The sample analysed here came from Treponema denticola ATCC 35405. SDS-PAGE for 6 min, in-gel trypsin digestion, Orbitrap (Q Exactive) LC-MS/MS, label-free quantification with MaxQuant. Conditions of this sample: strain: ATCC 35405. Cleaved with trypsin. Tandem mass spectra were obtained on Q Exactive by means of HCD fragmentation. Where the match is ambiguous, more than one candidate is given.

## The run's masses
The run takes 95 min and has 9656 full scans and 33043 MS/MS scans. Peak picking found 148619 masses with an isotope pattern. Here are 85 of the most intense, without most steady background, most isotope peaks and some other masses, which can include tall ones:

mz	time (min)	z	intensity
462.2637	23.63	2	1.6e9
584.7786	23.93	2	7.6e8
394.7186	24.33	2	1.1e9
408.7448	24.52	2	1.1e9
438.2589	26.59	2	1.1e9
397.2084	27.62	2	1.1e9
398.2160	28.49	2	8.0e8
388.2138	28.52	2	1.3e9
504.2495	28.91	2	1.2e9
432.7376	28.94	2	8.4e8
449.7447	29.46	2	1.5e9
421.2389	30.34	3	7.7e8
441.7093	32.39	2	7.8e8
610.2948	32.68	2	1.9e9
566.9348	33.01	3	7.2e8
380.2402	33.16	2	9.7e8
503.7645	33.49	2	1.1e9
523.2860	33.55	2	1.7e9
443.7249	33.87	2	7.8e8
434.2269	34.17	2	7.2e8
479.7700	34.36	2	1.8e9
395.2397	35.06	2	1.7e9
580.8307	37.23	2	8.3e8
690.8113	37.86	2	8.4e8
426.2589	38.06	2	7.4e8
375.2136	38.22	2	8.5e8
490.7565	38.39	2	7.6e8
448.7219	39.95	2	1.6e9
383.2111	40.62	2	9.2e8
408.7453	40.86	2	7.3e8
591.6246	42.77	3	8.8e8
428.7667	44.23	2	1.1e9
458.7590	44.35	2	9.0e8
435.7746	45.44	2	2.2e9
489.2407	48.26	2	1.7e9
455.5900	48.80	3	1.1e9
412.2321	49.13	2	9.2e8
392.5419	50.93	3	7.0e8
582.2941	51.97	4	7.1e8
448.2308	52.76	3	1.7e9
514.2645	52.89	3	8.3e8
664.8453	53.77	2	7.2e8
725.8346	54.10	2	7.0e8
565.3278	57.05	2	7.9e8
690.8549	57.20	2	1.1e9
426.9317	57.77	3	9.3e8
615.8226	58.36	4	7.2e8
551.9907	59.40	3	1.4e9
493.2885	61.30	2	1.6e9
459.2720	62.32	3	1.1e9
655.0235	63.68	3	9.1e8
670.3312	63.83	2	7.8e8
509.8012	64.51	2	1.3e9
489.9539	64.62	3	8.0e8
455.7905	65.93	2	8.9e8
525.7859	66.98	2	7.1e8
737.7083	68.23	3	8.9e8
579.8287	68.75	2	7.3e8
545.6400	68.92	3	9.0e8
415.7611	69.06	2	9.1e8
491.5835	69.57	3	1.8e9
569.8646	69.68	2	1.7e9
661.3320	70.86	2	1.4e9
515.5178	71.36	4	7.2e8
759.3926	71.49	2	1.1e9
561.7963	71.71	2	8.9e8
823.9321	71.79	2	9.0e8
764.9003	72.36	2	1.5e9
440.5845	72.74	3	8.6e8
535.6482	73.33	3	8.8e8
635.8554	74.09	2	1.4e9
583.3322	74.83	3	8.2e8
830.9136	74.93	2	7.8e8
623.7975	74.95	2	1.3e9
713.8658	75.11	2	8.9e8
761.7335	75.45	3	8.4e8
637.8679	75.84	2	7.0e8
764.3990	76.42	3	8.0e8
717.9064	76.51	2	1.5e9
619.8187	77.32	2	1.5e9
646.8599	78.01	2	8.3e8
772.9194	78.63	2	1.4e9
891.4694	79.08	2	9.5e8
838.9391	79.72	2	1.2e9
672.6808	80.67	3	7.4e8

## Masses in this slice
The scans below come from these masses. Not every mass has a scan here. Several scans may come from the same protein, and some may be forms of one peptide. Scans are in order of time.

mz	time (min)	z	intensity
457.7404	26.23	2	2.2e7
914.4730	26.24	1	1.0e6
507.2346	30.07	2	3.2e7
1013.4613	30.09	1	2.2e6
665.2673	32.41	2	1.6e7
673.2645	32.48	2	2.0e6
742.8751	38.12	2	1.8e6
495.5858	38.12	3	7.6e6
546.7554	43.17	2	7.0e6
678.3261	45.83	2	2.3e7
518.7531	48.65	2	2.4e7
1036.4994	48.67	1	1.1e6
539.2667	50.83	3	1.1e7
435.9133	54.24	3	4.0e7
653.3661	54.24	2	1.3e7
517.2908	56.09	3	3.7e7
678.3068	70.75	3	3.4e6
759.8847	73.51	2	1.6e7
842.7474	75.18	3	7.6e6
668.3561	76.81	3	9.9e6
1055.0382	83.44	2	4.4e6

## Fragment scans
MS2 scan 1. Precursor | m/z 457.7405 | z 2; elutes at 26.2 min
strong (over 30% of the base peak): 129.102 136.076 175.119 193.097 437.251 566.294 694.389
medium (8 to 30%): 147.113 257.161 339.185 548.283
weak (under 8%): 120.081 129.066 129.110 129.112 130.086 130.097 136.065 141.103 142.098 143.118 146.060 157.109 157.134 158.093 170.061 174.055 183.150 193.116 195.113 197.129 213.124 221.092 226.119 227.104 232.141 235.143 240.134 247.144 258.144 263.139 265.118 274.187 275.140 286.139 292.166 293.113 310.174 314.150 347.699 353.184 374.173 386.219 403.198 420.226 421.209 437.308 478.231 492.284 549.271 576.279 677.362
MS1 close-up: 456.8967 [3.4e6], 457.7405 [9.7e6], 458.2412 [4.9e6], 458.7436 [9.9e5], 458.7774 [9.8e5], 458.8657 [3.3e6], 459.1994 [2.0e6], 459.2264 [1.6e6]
Fragment ions:
175.119: y1 +R
274.187: y2 +V
437.251: y3 +Y
566.294: y4 +E
694.389: y5 +K
347.699: y5++
221.092: b2 +GY
478.231: b4 +KE
157.109: y1-H2O
158.093: y1-NH3
257.161: y2-NH3
420.226: y3-NH3
548.283: y4-H2O
549.271: y4-NH3
275.140: y4-NH3++
677.362: y5-NH3
339.185: y5-NH3++
193.097: a2
235.143: internal YV-CO
240.134: internal KE-H2O
258.144: internal KE
263.139: internal YV
265.118: internal EY-CO
292.166: internal YK
293.113: internal EY
403.198: internal YKE-H2O
421.209: internal YKE
129.112: imm R
136.076: imm Y
Candidate: GYKEYVR
P(correct): 0.98
Protein: Modulator of DNA gyrase family protein (TDE_1309, Q73N47)

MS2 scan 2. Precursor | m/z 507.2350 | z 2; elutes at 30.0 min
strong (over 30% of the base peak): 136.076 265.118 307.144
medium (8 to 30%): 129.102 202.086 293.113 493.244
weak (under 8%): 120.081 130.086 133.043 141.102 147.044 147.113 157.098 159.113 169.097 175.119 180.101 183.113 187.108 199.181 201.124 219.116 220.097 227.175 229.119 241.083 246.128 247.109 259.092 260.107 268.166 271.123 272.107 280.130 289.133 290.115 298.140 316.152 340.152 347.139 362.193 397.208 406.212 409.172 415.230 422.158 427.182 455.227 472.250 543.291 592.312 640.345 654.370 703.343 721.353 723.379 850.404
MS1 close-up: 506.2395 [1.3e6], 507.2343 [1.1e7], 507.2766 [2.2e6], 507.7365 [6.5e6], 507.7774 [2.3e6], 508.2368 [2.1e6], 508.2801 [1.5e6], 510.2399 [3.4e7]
Fragment ions:
147.113: y1 +K
307.144: y2 +C(cam)
406.212: y3 +V
493.244: y4 +S
592.312: y5 +V
721.353: y6 +E
850.404: y7 +E
293.113: b2 +YE
422.158: b3 +E
129.102: y1-H2O
130.086: y1-NH3
289.133: y2-H2O
290.115: y2-NH3
703.343: y6-H2O
265.118: a2
159.113: internal VS-CO
169.097: internal VS-H2O
187.108: internal VS
201.124: internal EV-CO
229.119: internal EV
241.083: internal EE-H2O
259.092: internal EE
260.107: internal VC(cam)
298.140: internal EVS-H2O
316.152: internal EVS
347.139: internal SVC(cam)
133.043: imm C(cam)
136.076: imm Y
Candidate: YEEVSVC(cam)K
P(correct): 0.99
Protein: Modulator of DNA gyrase family protein (TDE_1309, Q73N47)

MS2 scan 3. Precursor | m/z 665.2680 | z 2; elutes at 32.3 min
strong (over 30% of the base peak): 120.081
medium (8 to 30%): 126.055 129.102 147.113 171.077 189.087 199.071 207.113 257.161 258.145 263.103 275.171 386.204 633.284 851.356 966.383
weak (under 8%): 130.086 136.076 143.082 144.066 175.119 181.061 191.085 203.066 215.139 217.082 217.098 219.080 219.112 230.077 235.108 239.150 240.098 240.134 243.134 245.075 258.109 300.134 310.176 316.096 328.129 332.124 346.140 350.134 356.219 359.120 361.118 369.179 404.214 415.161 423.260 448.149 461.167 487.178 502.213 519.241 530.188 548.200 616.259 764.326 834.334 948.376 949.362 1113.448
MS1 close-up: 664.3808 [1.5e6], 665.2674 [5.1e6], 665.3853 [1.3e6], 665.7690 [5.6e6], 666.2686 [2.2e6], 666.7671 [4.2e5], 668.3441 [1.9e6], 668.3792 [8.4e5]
Fragment ions:
147.113: y1 +K
275.171: y2 +Q
404.214: y3 +E
519.241: y4 +D
633.284: y5 +N
764.326: y6 +M
851.356: y7 +S
966.383: y8 +D
1113.448: y9 +F
217.082: b2 +ES
129.102: y1-H2O
130.086: y1-NH3
257.161: y2-H2O
258.145: y2-NH3
386.204: y3-H2O
502.213: y4-NH3
616.259: y5-NH3
834.334: y7-NH3
948.376: y8-H2O
949.362: y8-NH3
199.071: b2-H2O
346.140: b3-H2O
461.167: b4-H2O
548.200: b5-H2O
189.087: a2
191.085: internal SM-CO
203.066: internal DS
207.113: internal SF-CO
217.098: internal SF-H2O
219.080: internal SM
230.077: internal ND
235.108: internal SF
240.098: internal EQ-H2O
245.075: internal DE
258.109: internal EQ
263.103: internal FD
332.124: internal SFD-H2O
350.134: internal SFD
359.120: internal NDE
361.118: internal MND
448.149: internal DSMN
487.178: internal NDEQ
120.081: imm F
Candidate: ESFDSMNDEQK
P(correct): 0.99
Protein: Modulator of DNA gyrase family protein (TDE_1309, Q73N47)

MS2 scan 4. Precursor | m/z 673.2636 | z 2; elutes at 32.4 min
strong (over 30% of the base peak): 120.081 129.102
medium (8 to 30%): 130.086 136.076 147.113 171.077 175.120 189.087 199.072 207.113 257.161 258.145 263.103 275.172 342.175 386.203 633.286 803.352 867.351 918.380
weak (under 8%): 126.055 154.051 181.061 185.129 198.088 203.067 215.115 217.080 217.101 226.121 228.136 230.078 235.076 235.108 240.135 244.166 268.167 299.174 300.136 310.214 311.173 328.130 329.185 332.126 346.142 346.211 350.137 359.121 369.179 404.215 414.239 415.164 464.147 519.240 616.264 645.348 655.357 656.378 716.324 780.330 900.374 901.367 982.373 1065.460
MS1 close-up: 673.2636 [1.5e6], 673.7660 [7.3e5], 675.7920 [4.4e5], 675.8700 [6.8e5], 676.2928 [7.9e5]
Relative to scan 3, this peptide measures about 15.99 Da heavier. Shared peaks include that scan's b2, y1, y2, y3, y4 and y5. Shifted by that mass: scan 3's y6 to 780.330, y7 to 867.351, y8 to 982.373.
Fragment ions:
147.113: y1 +K
275.172: y2 +Q
404.215: y3 +E
519.240: y4 +D
633.286: y5 +N
780.330: y6 +M(ox)
867.351: y7 +S
982.373: y8 +D
217.080: b2 +ES
129.102: y1-H2O
130.086: y1-NH3
257.161: y2-H2O
258.145: y2-NH3
386.203: y3-H2O
616.264: y5-NH3
716.324: y6-CH4SO
803.352: y7-CH4SO
918.380: y8-CH4SO
199.072: b2-H2O
346.142: b3-H2O
189.087: a2
203.067: internal DS
207.113: internal SF-CO
230.078: internal ND
235.076: internal SM(ox)
235.108: internal SF
263.103: internal FD
332.126: internal SFD-H2O
350.137: internal SFD
359.121: internal NDE
464.147: internal DSM(ox)N
120.081: imm F
Candidate: ESFDSM(ox)NDEQK
P(correct): 0.99
Protein: Modulator of DNA gyrase family protein (TDE_1309, Q73N47)

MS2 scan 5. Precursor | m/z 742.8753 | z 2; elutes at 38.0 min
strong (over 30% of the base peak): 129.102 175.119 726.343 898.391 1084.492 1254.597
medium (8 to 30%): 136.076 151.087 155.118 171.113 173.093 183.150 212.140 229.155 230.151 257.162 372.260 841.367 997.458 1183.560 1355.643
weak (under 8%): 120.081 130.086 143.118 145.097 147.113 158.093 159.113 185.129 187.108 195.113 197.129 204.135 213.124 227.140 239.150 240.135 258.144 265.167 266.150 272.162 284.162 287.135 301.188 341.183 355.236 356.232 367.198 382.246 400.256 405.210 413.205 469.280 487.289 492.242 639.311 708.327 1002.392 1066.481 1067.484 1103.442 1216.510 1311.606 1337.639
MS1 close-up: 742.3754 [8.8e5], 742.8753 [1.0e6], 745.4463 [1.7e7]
Fragment ions:
175.119: y1 +R
405.210: y3 +TE
492.242: y4 +S
639.311: y5 +F
726.343: y6 +S
841.367: y7 +D
898.391: y8 +G
997.458: y9 +V
1084.492: y10 +S
1183.560: y11 +V
1254.597: y12 +A
1355.643: y13 +T
230.151: b2 +KT
301.188: b3 +A
400.256: b4 +V
487.289: b5 +S
158.093: y1-NH3
287.135: y2-NH3
708.327: y6-H2O
1066.481: y10-H2O
1337.639: y13-H2O
212.140: b2-H2O
213.124: b2-NH3
284.162: b3-NH3
382.246: b4-H2O
469.280: b5-H2O
372.260: a4
143.118: internal AV-CO
145.097: internal TA-CO
159.113: internal VS-CO
171.113: internal AV
173.093: internal TA
187.108: internal VS
240.135: internal AVS-H2O
258.144: internal AVS
272.162: internal TAV
120.081: imm F
1067.484: y10-H2O iso1
Candidate: KTAVSVGDSFSTER selected as M+1
P(correct): 0.99
Protein: Modulator of DNA gyrase family protein (TDE_1309, Q73N47)

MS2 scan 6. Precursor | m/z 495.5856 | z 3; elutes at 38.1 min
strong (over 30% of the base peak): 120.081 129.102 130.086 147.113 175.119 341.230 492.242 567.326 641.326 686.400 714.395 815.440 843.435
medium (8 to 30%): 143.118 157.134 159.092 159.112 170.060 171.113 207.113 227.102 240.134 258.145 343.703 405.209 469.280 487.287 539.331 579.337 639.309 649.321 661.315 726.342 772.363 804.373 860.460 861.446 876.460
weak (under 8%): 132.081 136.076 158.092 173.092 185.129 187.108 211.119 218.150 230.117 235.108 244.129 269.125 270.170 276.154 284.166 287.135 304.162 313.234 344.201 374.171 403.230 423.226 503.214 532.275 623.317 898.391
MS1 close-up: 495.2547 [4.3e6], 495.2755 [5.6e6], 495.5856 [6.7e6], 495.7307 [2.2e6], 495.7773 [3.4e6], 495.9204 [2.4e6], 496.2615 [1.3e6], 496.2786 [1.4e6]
Fragment ions:
175.119: y1 +R
304.162: y2 +E
405.209: y3 +T
492.242: y4 +S
639.309: y5 +F
726.342: y6 +S
898.391: y8 +GD
487.287: b5
423.226: b9++
158.092: y1-NH3
287.135: y2-NH3
469.280: b5-H2O
240.134: internal AVS-H2O
244.129: internal SVG
258.145: internal AVS
120.081: imm F
Candidate: KTAVSVGDSFSTER selected as M+1
P(correct): 0.99
Protein: Modulator of DNA gyrase family protein (TDE_1309, Q73N47)

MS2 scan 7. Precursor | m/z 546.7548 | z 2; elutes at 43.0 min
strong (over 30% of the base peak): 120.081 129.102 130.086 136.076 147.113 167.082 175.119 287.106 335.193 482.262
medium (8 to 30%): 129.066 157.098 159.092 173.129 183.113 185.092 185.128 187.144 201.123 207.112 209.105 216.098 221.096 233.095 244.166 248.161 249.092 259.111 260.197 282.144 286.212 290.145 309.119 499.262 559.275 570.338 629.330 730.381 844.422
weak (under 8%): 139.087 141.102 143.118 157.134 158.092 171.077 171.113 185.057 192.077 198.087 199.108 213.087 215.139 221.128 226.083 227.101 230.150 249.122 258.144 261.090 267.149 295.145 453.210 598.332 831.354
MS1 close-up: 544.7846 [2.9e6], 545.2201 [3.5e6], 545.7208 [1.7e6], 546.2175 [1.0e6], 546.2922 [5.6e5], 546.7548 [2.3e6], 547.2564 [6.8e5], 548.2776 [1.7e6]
Fragment ions:
147.113: y1 +K
248.161: y2 +T
335.193: y3 +S
482.262: y4 +F
629.330: y5 +F
730.381: y6 +T
844.422: y7 +N
249.092: b2 +M(ox)T
129.102: y1-H2O
130.086: y1-NH3
230.150: y2-H2O
185.092: b2-CH4SO
221.096: a2
120.081: imm F
Candidate: M(ox)TNTFFSTK
P(correct): 0.99
Protein: Modulator of DNA gyrase family protein (TDE_1309, Q73N47)

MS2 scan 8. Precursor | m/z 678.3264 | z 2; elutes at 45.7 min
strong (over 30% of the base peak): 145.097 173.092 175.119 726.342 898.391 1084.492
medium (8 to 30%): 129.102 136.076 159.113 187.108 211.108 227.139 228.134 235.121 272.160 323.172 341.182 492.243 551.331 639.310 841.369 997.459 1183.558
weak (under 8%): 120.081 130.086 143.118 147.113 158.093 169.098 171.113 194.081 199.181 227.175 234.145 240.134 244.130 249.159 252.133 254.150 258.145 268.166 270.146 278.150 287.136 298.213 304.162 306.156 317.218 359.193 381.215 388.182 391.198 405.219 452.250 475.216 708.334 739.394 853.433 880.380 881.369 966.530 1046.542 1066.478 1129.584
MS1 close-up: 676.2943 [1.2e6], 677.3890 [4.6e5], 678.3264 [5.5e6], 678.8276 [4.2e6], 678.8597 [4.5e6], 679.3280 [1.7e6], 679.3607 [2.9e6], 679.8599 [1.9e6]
Fragment ions:
175.119: y1 +R
304.162: y2 +E
492.243: y4 +ST
639.310: y5 +F
726.342: y6 +S
841.369: y7 +D
898.391: y8 +G
997.459: y9 +V
1084.492: y10 +S
1183.558: y11 +V
173.092: b2 +TA
272.160: b3 +V
359.193: b4 +S
158.093: y1-NH3
287.136: y2-NH3
388.182: y3-NH3
475.216: y4-NH3
708.334: y6-H2O
880.380: y8-H2O
881.369: y8-NH3
1066.478: y10-H2O
254.150: b3-H2O
341.182: b4-H2O
145.097: a2
143.118: internal AV-CO
159.113: internal VS-CO
169.098: internal VS-H2O
171.113: internal AV
187.108: internal VS
240.134: internal AVS-H2O
244.130: internal SVG
258.145: internal AVS
120.081: imm F
Candidate: TAVSVGDSFSTER
P(correct): 0.99
Protein: Modulator of DNA gyrase family protein (TDE_1309, Q73N47)
Likely co-fragmented peptide: VQYLNGMPHAVK, charge 2, m/z 678.86; its peaks: y1 147.113, b2 228.134, y3 317.218, b3 391.198, y5 551.331, y7 739.394, y8 853.433, y10 1129.584

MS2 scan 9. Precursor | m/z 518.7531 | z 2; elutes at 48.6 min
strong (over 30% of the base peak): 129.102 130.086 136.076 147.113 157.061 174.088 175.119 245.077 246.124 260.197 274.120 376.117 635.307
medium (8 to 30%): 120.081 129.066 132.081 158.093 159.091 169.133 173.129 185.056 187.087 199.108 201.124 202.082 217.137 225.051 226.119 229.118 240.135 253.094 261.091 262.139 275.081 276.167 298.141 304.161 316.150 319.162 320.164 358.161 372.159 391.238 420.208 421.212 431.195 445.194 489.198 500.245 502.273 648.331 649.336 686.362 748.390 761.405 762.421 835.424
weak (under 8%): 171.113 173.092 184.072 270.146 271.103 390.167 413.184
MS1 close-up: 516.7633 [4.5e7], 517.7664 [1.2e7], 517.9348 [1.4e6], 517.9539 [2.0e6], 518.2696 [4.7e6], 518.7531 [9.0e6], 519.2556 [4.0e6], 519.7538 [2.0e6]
Fragment ions:
147.113: y1 +K
260.197: y2 +I
391.238: y3 +M
635.307: y5 +DE
748.390: y6 +L
835.424: y7 +S
202.082: b2 +NS
129.102: y1-H2O
130.086: y1-NH3
502.273: y4-H2O
184.072: b2-H2O
185.056: b2-NH3
271.103: b3-H2O
174.088: a2
298.141: internal SLD-H2O
316.150: internal SLD
358.161: internal LDE
376.117: internal DEM
445.194: internal SLDE
489.198: internal LDEM
Candidate: NSSLDEMIK
P(correct): 0.99
Protein: Modulator of DNA gyrase family protein (TDE_1309, Q73N47)

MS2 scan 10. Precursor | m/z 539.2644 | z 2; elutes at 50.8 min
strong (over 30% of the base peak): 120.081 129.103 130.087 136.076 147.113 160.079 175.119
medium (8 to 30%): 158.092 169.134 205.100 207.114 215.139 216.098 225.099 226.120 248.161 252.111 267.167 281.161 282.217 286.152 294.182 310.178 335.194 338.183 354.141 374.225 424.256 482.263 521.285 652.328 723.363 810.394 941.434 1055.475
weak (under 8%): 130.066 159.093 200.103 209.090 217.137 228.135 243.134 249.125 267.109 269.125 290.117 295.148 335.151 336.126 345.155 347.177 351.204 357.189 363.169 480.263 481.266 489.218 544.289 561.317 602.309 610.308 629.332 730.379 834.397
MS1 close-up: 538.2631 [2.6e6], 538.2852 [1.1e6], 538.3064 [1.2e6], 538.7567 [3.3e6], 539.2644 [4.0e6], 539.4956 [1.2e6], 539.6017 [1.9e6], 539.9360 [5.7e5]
Fragment ions:
147.113: y1 +K
248.161: y2 +T
335.194: y3 +S
482.263: y4 +F
629.332: y5 +F
730.379: y6 +T
129.103: y1-H2O
130.087: y1-NH3
205.100: a2
345.155: internal NTF-H2O
363.169: internal NTF
120.081: imm F
Candidate: MTNTFFSTK selected as M+1
P(correct): 0.90
Protein: Modulator of DNA gyrase family protein (TDE_1309, Q73N47)

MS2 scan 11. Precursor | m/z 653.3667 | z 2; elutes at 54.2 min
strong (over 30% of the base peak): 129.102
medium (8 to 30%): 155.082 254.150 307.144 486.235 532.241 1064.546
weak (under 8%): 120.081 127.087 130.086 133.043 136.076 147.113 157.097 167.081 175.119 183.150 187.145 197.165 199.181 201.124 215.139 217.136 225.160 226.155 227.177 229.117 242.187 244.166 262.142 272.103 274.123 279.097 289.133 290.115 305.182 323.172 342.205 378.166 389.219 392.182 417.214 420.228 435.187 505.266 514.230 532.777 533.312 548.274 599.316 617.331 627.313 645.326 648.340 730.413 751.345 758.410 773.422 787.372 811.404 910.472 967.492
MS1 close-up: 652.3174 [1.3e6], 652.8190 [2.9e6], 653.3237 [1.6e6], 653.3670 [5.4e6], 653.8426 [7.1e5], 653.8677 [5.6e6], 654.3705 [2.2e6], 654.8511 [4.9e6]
Fragment ions:
147.113: y1 +K
307.144: y2 +C(cam)
420.228: y3 +I
533.312: y4 +I
648.340: y5 +D
811.404: y6 +Y
910.472: y7 +V
967.492: y8 +G
1064.546: y9 +P
532.777: y9++
242.187: b2 +IK
773.422: b7
129.102: y1-H2O
130.086: y1-NH3
289.133: y2-H2O
290.115: y2-NH3
225.160: b2-NH3
254.150: internal PGV
342.205: internal DII
378.166: internal VYD
392.182: internal YDI
417.214: internal PGVY
435.187: internal GVYD
505.266: internal YDII
532.241: internal PGVYD
645.326: internal PGVYDI
133.043: imm C(cam)
136.076: imm Y
Candidate: IKPGVYDIIC(cam)K
P(correct): 0.99
Protein: Modulator of DNA gyrase family protein (TDE_1309, Q73N47)

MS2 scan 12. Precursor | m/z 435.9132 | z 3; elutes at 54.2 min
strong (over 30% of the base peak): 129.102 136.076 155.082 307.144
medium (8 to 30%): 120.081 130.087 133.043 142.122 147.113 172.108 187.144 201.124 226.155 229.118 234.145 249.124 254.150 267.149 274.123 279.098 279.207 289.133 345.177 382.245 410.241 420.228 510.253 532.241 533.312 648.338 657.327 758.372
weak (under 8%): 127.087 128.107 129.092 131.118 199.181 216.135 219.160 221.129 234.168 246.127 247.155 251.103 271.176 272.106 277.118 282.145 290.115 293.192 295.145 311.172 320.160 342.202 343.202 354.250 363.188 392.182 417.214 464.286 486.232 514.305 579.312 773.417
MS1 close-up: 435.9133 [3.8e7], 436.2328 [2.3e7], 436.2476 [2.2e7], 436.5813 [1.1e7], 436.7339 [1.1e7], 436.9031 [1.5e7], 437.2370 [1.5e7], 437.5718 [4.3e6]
The same neutral mass as scan 11, in a different charge state and at about the same time. Recurring here: scan 11's b7, y1, y2, y3, y4 and y5.
Fragment ions:
147.113: y1 +K
307.144: y2 +C(cam)
420.228: y3 +I
533.312: y4 +I
648.338: y5 +D
773.417: b7
129.102: y1-H2O
130.087: y1-NH3
289.133: y2-H2O
290.115: y2-NH3
254.150: internal PGV
320.160: internal GVY
342.202: internal DII
382.245: internal KPGV
392.182: internal YDI
417.214: internal PGVY
532.241: internal PGVYD
133.043: imm C(cam)
136.076: imm Y
Candidate: IKPGVYDIIC(cam)K
P(correct): 0.99
Protein: Modulator of DNA gyrase family protein (TDE_1309, Q73N47)

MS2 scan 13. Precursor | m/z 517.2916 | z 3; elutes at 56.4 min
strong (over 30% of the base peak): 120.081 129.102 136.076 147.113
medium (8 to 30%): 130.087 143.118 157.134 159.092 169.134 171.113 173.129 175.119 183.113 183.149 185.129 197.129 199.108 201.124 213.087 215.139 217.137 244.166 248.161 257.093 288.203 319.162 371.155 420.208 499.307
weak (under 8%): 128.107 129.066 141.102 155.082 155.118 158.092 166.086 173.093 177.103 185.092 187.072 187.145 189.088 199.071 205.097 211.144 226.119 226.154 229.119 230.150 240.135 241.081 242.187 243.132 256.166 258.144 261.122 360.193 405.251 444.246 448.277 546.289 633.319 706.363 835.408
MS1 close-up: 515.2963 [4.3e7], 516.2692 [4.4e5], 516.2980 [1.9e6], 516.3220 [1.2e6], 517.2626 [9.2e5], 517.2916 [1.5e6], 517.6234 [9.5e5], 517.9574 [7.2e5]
Fragment ions:
147.113: y1 +K
248.161: y2 +T
448.277: y4 +SL
706.363: y6 +EE
835.408: y7 +E
242.187: b2 +IK
405.251: b3 +Y
129.102: y1-H2O
130.087: y1-NH3
230.150: y2-H2O
136.076: imm Y
Candidate: IKYPVIEEESLTK selected as M+1
P(correct): 0.99
Protein: Modulator of DNA gyrase family protein (TDE_1309, Q73N47)

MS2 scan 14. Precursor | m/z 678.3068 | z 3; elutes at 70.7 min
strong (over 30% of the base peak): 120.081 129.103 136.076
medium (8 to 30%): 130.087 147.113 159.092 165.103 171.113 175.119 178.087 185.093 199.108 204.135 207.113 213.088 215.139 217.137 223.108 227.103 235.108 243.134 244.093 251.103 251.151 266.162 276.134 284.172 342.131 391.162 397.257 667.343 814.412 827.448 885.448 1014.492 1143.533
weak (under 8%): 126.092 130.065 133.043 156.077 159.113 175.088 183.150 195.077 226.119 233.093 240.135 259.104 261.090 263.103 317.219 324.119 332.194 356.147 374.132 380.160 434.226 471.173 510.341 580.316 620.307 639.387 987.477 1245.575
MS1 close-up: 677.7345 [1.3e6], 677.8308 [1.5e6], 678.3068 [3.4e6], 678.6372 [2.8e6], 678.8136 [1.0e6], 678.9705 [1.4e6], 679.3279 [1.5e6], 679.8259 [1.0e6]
Fragment ions:
147.113: y1 +K
284.172: y2 +H
397.257: y3 +L
510.341: y4 +I
639.387: y5 +E
827.448: y7 +GM
987.477: y8 +C(cam)
1245.575: y11 +SGN
251.103: b2 +YS
129.103: y1-H2O
130.087: y1-NH3
266.162: y2-H2O
233.093: b2-H2O
380.160: b3-H2O
223.108: a2
259.104: internal SGN
391.162: internal FQD
120.081: imm F
133.043: imm C(cam)
136.076: imm Y
Candidate: YSFQDFSGNC(cam)GMEILHK
P(correct): 0.90
Protein: Modulator of DNA gyrase family protein (TDE_1309, Q73N47)

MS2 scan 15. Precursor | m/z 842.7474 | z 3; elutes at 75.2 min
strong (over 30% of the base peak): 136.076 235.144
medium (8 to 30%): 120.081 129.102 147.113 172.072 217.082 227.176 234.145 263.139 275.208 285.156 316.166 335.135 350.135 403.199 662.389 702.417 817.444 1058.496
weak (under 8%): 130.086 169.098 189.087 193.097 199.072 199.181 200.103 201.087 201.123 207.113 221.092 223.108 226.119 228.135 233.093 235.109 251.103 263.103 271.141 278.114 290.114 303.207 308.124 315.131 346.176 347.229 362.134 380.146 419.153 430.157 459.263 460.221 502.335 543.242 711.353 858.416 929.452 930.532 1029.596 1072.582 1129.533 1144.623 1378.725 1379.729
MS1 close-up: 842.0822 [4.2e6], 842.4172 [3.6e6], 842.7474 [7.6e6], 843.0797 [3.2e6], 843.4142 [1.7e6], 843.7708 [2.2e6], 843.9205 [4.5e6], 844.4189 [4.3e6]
Fragment ions:
147.113: y1 +K
275.208: y2 +K
502.335: y4 +NI
702.417: y6 +AE
817.444: y7 +D
930.532: y8 +I
1029.596: y9 +V
1144.623: y10 +D
1378.725: y12 +SF
263.139: b2 +VY
129.102: y1-H2O
130.086: y1-NH3
235.144: a2
172.072: internal NG
189.087: internal SE-CO
193.097: internal GY-CO
199.072: internal SE-H2O
201.087: internal AE
207.113: internal SF-CO
217.082: internal SE
221.092: internal GY
223.108: internal YS-CO
228.135: internal NI
233.093: internal YS-H2O
235.109: internal SF
251.103: internal YS
263.103: internal FD
278.114: internal YN
285.156: internal NGL
290.114: internal GYS-H2O
308.124: internal GYS
315.131: internal AEN
335.135: internal YNG
350.135: internal SFD
362.134: internal YSE-H2O
380.146: internal YSE
430.157: internal DAEN
120.081: imm F
136.076: imm Y
1379.729: y12 iso1
Candidate: VYNGLGYSEYSFDVIDAENIKK selected as M+2
P(correct): 0.55
Also possible: VYN(deam)GLGYSEYSFDVIDAENIKK selected as M+1 [0.35]
A deamidated peptide is hard to tell from a heavier isotope of the unmodified one.
Protein: Modulator of DNA gyrase family protein (TDE_1309, Q73N47)

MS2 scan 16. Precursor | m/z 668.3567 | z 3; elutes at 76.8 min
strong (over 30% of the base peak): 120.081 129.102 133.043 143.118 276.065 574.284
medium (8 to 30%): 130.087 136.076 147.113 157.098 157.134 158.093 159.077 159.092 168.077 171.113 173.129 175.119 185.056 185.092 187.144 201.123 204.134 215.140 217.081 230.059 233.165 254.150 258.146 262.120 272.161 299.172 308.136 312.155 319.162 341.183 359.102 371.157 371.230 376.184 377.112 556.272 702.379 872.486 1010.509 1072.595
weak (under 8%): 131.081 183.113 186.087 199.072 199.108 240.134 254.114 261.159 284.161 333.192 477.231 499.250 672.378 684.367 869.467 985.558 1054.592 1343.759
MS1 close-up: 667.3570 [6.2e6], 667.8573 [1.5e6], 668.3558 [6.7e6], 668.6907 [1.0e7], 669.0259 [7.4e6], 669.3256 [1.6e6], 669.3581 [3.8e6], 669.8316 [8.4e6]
Fragment ions:
147.113: y1 +K
204.134: y2 +G
319.162: y3 +N(deam)
376.184: y4 +G
477.231: y5 +T
574.284: y6 +P
702.379: y7 +K
872.486: y9 +GI
1072.595: y11 +SL
1343.759: y14 +SAL
672.378: y14++
171.113: b2 +GI
129.102: y1-H2O
130.087: y1-NH3
556.272: y6-H2O
684.367: y7-H2O
1054.592: y11-H2O
143.118: a2
240.134: internal SLG-H2O
254.150: internal LSA-H2O
258.146: internal SLG
272.161: internal LSA
359.102: internal C(cam)DT-H2O
371.157: internal PTGN(deam)
371.230: internal LSLG
377.112: internal C(cam)DT
133.043: imm C(cam)
Candidate: GIC(cam)DTLSALSLGIKPTGN(deam)GK
P(correct): 0.99
Protein: Modulator of DNA gyrase family protein (TDE_1309, Q73N47)

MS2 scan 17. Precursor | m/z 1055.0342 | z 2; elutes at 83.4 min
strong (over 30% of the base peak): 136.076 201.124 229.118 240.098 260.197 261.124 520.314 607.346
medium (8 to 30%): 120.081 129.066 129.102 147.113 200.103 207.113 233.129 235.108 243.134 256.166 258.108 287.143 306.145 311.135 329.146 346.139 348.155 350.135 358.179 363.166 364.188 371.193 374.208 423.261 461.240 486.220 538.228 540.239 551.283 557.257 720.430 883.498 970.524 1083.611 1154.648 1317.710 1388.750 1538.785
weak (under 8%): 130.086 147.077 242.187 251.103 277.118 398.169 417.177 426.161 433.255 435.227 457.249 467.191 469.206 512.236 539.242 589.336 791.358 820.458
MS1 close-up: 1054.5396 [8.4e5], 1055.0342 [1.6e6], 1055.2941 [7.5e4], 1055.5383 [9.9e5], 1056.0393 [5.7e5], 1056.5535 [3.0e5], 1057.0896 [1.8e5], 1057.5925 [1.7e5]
Fragment ions:
147.113: y1 +K
260.197: y2 +L
423.261: y3 +Y
520.314: y4 +P
607.346: y5 +S
720.430: y6 +L
883.498: y7 +Y
970.524: y8 +S
1083.611: y9 +I
1154.648: y10 +A
1317.710: y11 +Y
1388.750: y12 +A
229.118: b2 +DL
486.220: b4 +EQ
557.257: b5 +A
791.358: b7 +YA
129.102: y1-H2O
130.086: y1-NH3
242.187: y2-H2O
589.336: y5-H2O
539.242: b5-H2O
201.124: a2
200.103: internal QA
207.113: internal AY-CO
233.129: internal PY-CO
235.108: internal AY
240.098: internal EQ-H2O
243.134: internal LE
251.103: internal SY
258.108: internal EQ
261.124: internal PY
306.145: internal AYA
311.135: internal EQA-H2O
329.146: internal EQA
348.155: internal SPY
363.166: internal QAY
364.188: internal ISY
371.193: internal LEQ
374.208: internal PYL
398.169: internal YAY
435.227: internal YAIS
461.240: internal YLSP
469.206: internal AYAY
136.076: imm Y
Candidate: DLEQAYAYAISYLSPYLK selected as M+1
P(correct): 0.99
Protein: Modulator of DNA gyrase family protein (TDE_1309, Q73N47)

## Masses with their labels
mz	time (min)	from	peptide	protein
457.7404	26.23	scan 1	GYKEYVR	Modulator of DNA gyrase family protein (Q73N47)
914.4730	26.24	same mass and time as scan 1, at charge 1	GYKEYVR	Modulator of DNA gyrase family protein (Q73N47)
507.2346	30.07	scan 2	YEEVSVC(cam)K	Modulator of DNA gyrase family protein (Q73N47)
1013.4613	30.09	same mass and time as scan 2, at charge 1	YEEVSVC(cam)K	Modulator of DNA gyrase family protein (Q73N47)
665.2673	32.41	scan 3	ESFDSMNDEQK	Modulator of DNA gyrase family protein (Q73N47)
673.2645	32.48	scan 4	ESFDSM(ox)NDEQK	Modulator of DNA gyrase family protein (Q73N47)
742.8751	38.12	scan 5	KTAVSVGDSFSTER selected as M+1	Modulator of DNA gyrase family protein (Q73N47)
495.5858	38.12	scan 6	KTAVSVGDSFSTER selected as M+1	Modulator of DNA gyrase family protein (Q73N47)
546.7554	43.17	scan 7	M(ox)TNTFFSTK	Modulator of DNA gyrase family protein (Q73N47)
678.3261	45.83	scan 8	TAVSVGDSFSTER	Modulator of DNA gyrase family protein (Q73N47)
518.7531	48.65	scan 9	NSSLDEMIK	Modulator of DNA gyrase family protein (Q73N47)
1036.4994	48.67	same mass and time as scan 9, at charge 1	NSSLDEMIK	Modulator of DNA gyrase family protein (Q73N47)
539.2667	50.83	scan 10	MTNTFFSTK selected as M+1	Modulator of DNA gyrase family protein (Q73N47)
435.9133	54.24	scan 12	IKPGVYDIIC(cam)K	Modulator of DNA gyrase family protein (Q73N47)
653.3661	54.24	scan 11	IKPGVYDIIC(cam)K	Modulator of DNA gyrase family protein (Q73N47)
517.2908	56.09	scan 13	IKYPVIEEESLTK selected as M+1	Modulator of DNA gyrase family protein (Q73N47)
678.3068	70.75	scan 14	YSFQDFSGNC(cam)GMEILHK	Modulator of DNA gyrase family protein (Q73N47)
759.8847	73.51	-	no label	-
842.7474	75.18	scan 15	VYNGLGYSEYSFDVIDAENIKK selected as M+2 (uncertain)	Modulator of DNA gyrase family protein (Q73N47)
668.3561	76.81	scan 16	GIC(cam)DTLSALSLGIKPTGN(deam)GK	Modulator of DNA gyrase family protein (Q73N47)
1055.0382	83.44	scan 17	DLEQAYAYAISYLSPYLK selected as M+1	Modulator of DNA gyrase family protein (Q73N47)

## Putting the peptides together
- Scans 1, 2, 3, 4, 5, 6, 7, 8, 9, 10, 11, 12, 13, 14, 15, 16 and 17: 13 peptides of Modulator of DNA gyrase family protein (TDE_1309, Q73N47). These scans cover residues 46-59, 65-86, 107-119, 127-137, 162-169, 177-194, 201-217, 238-248, 327-346, 358-375 and 454-460 of its 475 residues.